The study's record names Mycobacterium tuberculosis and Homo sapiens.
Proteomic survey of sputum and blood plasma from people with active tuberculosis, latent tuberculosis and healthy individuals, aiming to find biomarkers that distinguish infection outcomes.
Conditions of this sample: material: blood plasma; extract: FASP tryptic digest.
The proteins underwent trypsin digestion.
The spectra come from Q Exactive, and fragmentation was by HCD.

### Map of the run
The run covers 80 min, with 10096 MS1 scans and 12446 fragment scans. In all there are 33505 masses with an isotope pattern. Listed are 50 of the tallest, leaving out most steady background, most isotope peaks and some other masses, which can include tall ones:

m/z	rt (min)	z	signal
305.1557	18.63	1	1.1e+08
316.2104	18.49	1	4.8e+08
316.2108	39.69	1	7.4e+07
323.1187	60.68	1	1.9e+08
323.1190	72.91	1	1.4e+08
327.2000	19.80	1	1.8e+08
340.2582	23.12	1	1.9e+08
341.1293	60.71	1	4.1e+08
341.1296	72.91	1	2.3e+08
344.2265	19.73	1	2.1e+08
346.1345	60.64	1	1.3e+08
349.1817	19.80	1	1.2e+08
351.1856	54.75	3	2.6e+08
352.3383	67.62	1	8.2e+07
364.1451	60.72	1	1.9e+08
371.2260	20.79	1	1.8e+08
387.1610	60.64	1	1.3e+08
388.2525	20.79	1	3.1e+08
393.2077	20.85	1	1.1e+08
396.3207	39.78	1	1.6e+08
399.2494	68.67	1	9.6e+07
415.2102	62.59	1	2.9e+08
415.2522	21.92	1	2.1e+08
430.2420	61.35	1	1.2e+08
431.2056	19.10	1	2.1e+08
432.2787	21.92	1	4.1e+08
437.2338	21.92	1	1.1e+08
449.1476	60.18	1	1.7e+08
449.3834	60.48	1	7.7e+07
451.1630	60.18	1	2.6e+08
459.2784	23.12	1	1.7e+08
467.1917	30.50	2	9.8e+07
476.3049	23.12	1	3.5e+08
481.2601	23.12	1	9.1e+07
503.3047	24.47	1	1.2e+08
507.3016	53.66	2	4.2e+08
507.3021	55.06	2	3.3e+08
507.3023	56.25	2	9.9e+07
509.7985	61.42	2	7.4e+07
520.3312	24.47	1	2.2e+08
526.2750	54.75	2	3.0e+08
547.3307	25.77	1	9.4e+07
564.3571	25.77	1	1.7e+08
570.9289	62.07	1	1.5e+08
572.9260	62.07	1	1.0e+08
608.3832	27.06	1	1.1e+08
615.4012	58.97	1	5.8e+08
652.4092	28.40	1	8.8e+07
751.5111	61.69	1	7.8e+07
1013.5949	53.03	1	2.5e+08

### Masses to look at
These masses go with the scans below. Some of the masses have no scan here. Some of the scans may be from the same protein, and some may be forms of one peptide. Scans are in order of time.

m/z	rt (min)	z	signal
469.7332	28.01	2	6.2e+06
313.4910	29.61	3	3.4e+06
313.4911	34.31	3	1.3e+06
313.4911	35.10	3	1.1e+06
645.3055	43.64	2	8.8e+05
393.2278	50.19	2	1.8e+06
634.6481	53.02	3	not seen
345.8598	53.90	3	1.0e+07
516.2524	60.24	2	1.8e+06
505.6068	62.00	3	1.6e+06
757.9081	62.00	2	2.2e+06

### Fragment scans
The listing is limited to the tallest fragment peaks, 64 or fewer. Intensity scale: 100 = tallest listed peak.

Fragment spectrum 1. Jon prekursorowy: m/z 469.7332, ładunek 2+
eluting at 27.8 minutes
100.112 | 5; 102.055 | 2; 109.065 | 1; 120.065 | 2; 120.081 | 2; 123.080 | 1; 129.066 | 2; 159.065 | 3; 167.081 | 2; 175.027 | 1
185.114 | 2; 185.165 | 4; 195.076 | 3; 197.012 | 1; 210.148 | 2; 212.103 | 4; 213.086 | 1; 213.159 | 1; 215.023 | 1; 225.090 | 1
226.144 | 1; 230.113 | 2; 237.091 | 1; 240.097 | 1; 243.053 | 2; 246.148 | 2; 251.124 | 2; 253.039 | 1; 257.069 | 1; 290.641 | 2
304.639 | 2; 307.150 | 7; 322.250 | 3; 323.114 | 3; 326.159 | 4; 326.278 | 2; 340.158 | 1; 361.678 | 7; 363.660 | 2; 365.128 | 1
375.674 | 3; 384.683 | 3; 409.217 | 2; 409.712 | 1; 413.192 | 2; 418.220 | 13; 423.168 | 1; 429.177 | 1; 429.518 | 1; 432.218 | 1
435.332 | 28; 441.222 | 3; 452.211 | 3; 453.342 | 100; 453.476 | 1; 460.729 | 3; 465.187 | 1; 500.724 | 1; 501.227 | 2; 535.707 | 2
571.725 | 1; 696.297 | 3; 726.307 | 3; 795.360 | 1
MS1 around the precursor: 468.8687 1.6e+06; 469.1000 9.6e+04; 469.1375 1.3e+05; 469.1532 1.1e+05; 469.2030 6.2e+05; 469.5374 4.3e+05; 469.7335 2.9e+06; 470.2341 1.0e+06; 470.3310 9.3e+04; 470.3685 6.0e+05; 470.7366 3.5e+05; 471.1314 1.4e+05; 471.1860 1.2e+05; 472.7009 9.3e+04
Likeliest peptide: unknown

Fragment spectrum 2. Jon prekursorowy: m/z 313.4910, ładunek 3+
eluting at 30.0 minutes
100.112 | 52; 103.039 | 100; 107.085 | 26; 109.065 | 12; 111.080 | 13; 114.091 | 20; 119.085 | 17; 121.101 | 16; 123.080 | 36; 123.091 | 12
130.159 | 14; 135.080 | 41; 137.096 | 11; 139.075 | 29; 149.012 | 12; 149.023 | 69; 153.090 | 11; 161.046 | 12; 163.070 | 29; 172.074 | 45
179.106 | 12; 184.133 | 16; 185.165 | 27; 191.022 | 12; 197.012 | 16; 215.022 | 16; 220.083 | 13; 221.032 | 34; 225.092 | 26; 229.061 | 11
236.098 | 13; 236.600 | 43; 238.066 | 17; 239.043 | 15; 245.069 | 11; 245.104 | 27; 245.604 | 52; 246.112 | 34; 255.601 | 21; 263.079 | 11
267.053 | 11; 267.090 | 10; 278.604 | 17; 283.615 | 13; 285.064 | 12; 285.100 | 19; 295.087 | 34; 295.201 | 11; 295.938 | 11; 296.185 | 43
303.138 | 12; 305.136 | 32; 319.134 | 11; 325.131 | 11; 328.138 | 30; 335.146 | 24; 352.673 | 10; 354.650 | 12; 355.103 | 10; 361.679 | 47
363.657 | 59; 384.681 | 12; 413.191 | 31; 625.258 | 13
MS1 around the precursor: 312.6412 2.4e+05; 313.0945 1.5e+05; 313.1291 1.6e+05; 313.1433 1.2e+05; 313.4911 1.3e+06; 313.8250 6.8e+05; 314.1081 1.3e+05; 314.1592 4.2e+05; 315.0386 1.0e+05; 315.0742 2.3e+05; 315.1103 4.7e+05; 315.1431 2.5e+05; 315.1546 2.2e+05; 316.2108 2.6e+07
Likeliest peptide: none found

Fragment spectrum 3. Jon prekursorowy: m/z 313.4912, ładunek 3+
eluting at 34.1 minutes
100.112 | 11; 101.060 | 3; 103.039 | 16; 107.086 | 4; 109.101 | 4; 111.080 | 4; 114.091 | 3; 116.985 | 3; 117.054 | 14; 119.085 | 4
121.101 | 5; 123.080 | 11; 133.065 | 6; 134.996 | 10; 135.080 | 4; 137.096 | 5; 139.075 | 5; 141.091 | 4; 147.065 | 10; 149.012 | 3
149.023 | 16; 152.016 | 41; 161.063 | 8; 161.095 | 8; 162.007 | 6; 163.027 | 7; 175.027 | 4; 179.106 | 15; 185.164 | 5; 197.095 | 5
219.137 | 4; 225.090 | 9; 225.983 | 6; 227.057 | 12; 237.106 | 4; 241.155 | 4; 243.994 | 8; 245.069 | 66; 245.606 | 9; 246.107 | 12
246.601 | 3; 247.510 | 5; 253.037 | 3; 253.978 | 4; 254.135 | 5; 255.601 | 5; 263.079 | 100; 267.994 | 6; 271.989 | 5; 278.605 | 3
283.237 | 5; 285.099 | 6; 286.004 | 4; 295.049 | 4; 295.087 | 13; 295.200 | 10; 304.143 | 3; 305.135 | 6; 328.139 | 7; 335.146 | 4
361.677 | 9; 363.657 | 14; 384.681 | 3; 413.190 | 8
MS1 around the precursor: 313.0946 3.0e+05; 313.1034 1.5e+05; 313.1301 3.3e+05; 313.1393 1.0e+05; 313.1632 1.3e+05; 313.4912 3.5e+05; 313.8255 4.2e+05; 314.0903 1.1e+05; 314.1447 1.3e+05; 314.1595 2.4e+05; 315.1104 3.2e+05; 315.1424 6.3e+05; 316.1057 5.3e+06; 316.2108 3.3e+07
Likeliest peptide: not identified

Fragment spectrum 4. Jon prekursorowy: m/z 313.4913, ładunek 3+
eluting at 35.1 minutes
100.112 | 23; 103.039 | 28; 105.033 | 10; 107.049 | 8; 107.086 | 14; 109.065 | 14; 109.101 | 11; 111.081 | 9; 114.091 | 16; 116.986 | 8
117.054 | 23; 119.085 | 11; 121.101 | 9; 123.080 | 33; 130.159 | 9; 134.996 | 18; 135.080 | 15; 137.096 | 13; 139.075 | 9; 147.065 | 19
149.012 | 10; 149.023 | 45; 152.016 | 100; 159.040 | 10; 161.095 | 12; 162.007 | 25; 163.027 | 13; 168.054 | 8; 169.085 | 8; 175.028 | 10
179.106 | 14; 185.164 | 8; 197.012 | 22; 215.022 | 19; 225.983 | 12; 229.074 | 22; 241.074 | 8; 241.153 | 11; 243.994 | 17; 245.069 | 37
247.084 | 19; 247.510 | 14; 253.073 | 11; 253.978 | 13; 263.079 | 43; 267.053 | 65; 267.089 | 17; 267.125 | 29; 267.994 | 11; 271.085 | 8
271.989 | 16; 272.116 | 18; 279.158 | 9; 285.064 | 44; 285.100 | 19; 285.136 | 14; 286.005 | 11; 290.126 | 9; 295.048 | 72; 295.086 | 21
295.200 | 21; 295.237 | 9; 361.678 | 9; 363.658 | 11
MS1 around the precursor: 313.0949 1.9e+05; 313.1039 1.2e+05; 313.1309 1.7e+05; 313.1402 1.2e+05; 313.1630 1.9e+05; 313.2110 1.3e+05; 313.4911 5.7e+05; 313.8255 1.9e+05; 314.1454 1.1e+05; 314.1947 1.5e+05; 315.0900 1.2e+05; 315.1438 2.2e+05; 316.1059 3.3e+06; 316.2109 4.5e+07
Likeliest peptide: no confident match

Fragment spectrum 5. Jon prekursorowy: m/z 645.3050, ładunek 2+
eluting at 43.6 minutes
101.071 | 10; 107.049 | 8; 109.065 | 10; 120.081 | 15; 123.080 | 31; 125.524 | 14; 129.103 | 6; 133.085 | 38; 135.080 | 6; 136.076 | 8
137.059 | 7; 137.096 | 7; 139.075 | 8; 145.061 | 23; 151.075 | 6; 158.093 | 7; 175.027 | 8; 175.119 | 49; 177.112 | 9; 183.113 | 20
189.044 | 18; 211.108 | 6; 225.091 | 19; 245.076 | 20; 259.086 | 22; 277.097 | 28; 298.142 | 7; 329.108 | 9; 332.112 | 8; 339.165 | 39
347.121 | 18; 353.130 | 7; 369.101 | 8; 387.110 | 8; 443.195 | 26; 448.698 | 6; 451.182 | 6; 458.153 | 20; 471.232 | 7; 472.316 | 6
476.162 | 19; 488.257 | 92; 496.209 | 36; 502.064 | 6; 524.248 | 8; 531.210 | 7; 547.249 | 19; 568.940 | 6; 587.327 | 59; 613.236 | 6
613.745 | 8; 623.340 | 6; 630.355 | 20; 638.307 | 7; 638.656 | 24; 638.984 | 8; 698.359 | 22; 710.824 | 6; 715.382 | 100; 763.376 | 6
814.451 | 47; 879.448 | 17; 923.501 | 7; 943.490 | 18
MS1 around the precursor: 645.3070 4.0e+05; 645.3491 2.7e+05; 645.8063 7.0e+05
Likeliest peptide: SGSDEVQVGQQR 99%
Assignments:
101.071,immonium Q
145.061,b2
158.093,y1-NH3
175.119,y1
245.076,internal-DE
329.108,b4-H2O
347.121,b4
458.153,b5-H2O
471.232,y4-NH3
476.162,b5
488.257,y4
587.327,y5
698.359,y6-NH3
715.382,y6
814.451,y7
943.490,y8

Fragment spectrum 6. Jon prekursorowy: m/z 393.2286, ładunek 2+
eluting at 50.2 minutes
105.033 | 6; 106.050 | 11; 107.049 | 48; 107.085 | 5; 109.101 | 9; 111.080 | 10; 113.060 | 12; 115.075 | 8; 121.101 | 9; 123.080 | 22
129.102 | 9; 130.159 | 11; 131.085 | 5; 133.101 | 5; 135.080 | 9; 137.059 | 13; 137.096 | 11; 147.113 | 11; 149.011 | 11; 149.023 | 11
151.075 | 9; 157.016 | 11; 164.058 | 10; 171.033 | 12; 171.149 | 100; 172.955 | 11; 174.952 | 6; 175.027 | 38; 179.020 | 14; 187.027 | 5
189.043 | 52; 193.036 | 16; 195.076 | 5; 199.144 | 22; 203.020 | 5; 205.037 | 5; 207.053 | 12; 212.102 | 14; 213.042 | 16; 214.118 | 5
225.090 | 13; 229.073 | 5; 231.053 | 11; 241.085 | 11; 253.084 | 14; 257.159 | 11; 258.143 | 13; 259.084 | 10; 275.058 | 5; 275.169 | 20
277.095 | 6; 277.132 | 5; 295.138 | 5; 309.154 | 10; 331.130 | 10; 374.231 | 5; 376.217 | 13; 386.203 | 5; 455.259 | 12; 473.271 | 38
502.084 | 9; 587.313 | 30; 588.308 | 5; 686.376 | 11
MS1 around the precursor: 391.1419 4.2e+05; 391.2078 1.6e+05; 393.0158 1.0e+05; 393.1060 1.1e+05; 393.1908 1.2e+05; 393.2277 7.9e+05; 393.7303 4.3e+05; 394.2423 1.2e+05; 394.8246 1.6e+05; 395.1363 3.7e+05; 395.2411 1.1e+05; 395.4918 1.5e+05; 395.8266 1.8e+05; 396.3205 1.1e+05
Likeliest peptide: VVNPTQK 99%
Assignments:
129.102,y1-H2O
147.113,y1
171.149,a2
199.144,b2
257.159,y2-H2O
258.143,y2-NH3
275.169,y2
376.217,y3
455.259,y4-H2O
473.271,y4
587.313,y5
686.376,y6

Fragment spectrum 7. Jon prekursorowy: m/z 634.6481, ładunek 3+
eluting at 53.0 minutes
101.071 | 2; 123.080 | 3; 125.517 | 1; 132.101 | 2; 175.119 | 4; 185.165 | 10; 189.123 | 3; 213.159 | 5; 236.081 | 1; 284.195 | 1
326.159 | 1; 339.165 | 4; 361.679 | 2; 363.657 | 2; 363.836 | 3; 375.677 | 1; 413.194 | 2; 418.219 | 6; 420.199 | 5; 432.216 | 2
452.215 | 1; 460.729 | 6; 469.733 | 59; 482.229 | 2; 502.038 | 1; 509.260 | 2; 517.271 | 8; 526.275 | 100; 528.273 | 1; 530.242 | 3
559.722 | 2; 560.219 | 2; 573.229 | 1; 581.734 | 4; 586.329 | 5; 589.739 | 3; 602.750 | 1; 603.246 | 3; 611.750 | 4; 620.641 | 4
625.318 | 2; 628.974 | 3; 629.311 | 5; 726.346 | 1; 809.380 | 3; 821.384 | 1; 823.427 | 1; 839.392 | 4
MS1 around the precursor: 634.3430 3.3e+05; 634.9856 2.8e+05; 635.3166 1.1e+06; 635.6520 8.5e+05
Likeliest peptide: LGYNANTSVLSFQAVC(cam)R picked at isotope +2 40%
Assignments:
101.071,immonium Q
175.119,y1
625.318,y11-H2O^2
821.384,b8

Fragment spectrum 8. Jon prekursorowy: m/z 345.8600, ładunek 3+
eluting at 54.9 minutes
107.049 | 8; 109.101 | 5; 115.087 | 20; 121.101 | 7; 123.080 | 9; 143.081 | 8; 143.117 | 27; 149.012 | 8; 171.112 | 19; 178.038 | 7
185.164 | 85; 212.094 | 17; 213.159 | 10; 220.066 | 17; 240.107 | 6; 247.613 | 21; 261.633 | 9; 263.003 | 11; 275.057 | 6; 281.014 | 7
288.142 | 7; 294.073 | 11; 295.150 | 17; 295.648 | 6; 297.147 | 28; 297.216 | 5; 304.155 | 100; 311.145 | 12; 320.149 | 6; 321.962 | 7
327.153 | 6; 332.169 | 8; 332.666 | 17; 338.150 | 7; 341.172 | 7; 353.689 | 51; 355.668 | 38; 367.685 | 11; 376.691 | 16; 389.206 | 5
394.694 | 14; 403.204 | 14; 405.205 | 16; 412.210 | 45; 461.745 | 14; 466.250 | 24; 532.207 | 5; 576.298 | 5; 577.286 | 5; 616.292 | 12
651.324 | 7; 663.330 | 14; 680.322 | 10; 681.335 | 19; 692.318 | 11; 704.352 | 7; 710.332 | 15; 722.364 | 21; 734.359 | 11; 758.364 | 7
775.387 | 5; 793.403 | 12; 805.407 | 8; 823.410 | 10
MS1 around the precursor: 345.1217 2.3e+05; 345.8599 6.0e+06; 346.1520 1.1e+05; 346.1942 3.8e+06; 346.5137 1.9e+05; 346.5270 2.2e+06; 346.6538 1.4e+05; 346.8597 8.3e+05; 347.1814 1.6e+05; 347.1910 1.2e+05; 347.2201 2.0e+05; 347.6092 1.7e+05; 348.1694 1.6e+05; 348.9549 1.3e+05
Likeliest peptide: no peptide assigned

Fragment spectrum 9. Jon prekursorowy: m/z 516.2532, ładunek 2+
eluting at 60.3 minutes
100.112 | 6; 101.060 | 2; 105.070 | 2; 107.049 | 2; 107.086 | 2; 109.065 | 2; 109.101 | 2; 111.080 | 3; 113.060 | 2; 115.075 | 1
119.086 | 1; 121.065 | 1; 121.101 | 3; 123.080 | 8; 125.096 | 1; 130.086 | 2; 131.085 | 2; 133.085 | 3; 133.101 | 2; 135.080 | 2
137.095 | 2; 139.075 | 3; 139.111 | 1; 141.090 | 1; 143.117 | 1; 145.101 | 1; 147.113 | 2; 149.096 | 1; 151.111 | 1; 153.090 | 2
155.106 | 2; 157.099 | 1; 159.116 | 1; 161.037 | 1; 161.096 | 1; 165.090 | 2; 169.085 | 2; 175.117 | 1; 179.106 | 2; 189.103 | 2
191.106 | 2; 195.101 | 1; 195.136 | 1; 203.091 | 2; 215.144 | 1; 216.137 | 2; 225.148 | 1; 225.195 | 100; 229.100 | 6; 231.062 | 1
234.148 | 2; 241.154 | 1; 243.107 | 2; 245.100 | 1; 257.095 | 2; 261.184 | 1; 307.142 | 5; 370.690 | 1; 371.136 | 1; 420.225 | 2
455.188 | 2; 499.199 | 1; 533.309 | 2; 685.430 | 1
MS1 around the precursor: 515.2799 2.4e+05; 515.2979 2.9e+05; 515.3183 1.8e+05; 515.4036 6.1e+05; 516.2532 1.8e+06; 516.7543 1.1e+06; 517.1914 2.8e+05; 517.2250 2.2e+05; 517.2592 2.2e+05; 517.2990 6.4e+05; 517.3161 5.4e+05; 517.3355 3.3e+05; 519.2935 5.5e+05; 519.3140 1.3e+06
Likeliest peptide: C(pyrocam)INQLLC(cam)K 40%
Assignments:
130.086,y1-NH3
147.113,y1
229.100,a2
257.095,b2
307.142,y2
371.136,b3
420.225,y3
499.199,b4
533.309,y4

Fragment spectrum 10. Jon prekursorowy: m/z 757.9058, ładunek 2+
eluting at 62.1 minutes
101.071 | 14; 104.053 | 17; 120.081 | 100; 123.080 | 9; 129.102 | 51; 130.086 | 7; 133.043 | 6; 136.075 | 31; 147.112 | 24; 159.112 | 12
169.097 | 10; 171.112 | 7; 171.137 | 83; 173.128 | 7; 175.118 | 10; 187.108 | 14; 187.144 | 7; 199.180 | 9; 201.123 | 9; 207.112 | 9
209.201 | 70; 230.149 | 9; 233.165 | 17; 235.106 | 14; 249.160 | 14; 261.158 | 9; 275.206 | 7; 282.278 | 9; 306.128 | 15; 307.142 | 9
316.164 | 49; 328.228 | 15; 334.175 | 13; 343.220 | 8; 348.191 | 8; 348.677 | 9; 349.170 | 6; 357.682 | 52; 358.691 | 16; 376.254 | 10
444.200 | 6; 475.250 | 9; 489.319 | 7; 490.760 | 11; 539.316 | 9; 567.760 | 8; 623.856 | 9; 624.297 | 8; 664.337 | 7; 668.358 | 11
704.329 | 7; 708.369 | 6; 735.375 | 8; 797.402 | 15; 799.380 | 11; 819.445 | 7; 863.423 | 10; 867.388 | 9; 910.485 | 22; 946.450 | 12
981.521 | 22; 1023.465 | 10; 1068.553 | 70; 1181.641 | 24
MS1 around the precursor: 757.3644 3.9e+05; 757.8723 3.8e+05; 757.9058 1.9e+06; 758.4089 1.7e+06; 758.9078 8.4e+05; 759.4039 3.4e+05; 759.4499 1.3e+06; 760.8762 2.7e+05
Likeliest peptide: VSFLSALEEYTKK 99%
Assignments:
120.081,immonium F
129.102,y1-H2O
130.086,y1-NH3
136.075,immonium Y
147.112,y1
159.112,a2
169.097,b2-H2O
173.128,internal-LS-CO
187.108,b2
201.123,internal-LS
207.112,internal-SF-CO
230.149,internal-TK
233.165,internal-FL-CO
235.106,internal-SF
261.158,internal-FL
275.206,y2
316.164,b3-H2O
334.175,b3
348.191,internal-SFL
376.254,y3
539.316,y4
668.358,y5
708.369,y12^2
797.402,y6
910.485,y7
981.521,y8
1068.553,y9
1181.641,y10

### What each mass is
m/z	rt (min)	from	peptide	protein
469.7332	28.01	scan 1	unassigned	-
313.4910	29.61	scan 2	unassigned	-
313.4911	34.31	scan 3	unassigned	-
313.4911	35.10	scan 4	unassigned	-
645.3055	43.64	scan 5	SGSDEVQVGQQR	C3
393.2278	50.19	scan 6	VVNPTQK	SERPINA1 (or a close relative)
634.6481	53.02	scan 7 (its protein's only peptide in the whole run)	LGYNANTSVLSFQAVC(cam)R picked at isotope +2 (only a guess)	CFHR4, if the peptide is right (rests on one peptide)
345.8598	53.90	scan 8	unassigned	-
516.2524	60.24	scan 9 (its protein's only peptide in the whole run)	C(pyrocam)INQLLC(cam)K (only a guess)	SELENOP, if the peptide is right (rests on one peptide)
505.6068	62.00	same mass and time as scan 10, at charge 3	VSFLSALEEYTKK	APOA1
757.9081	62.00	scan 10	VSFLSALEEYTKK	APOA1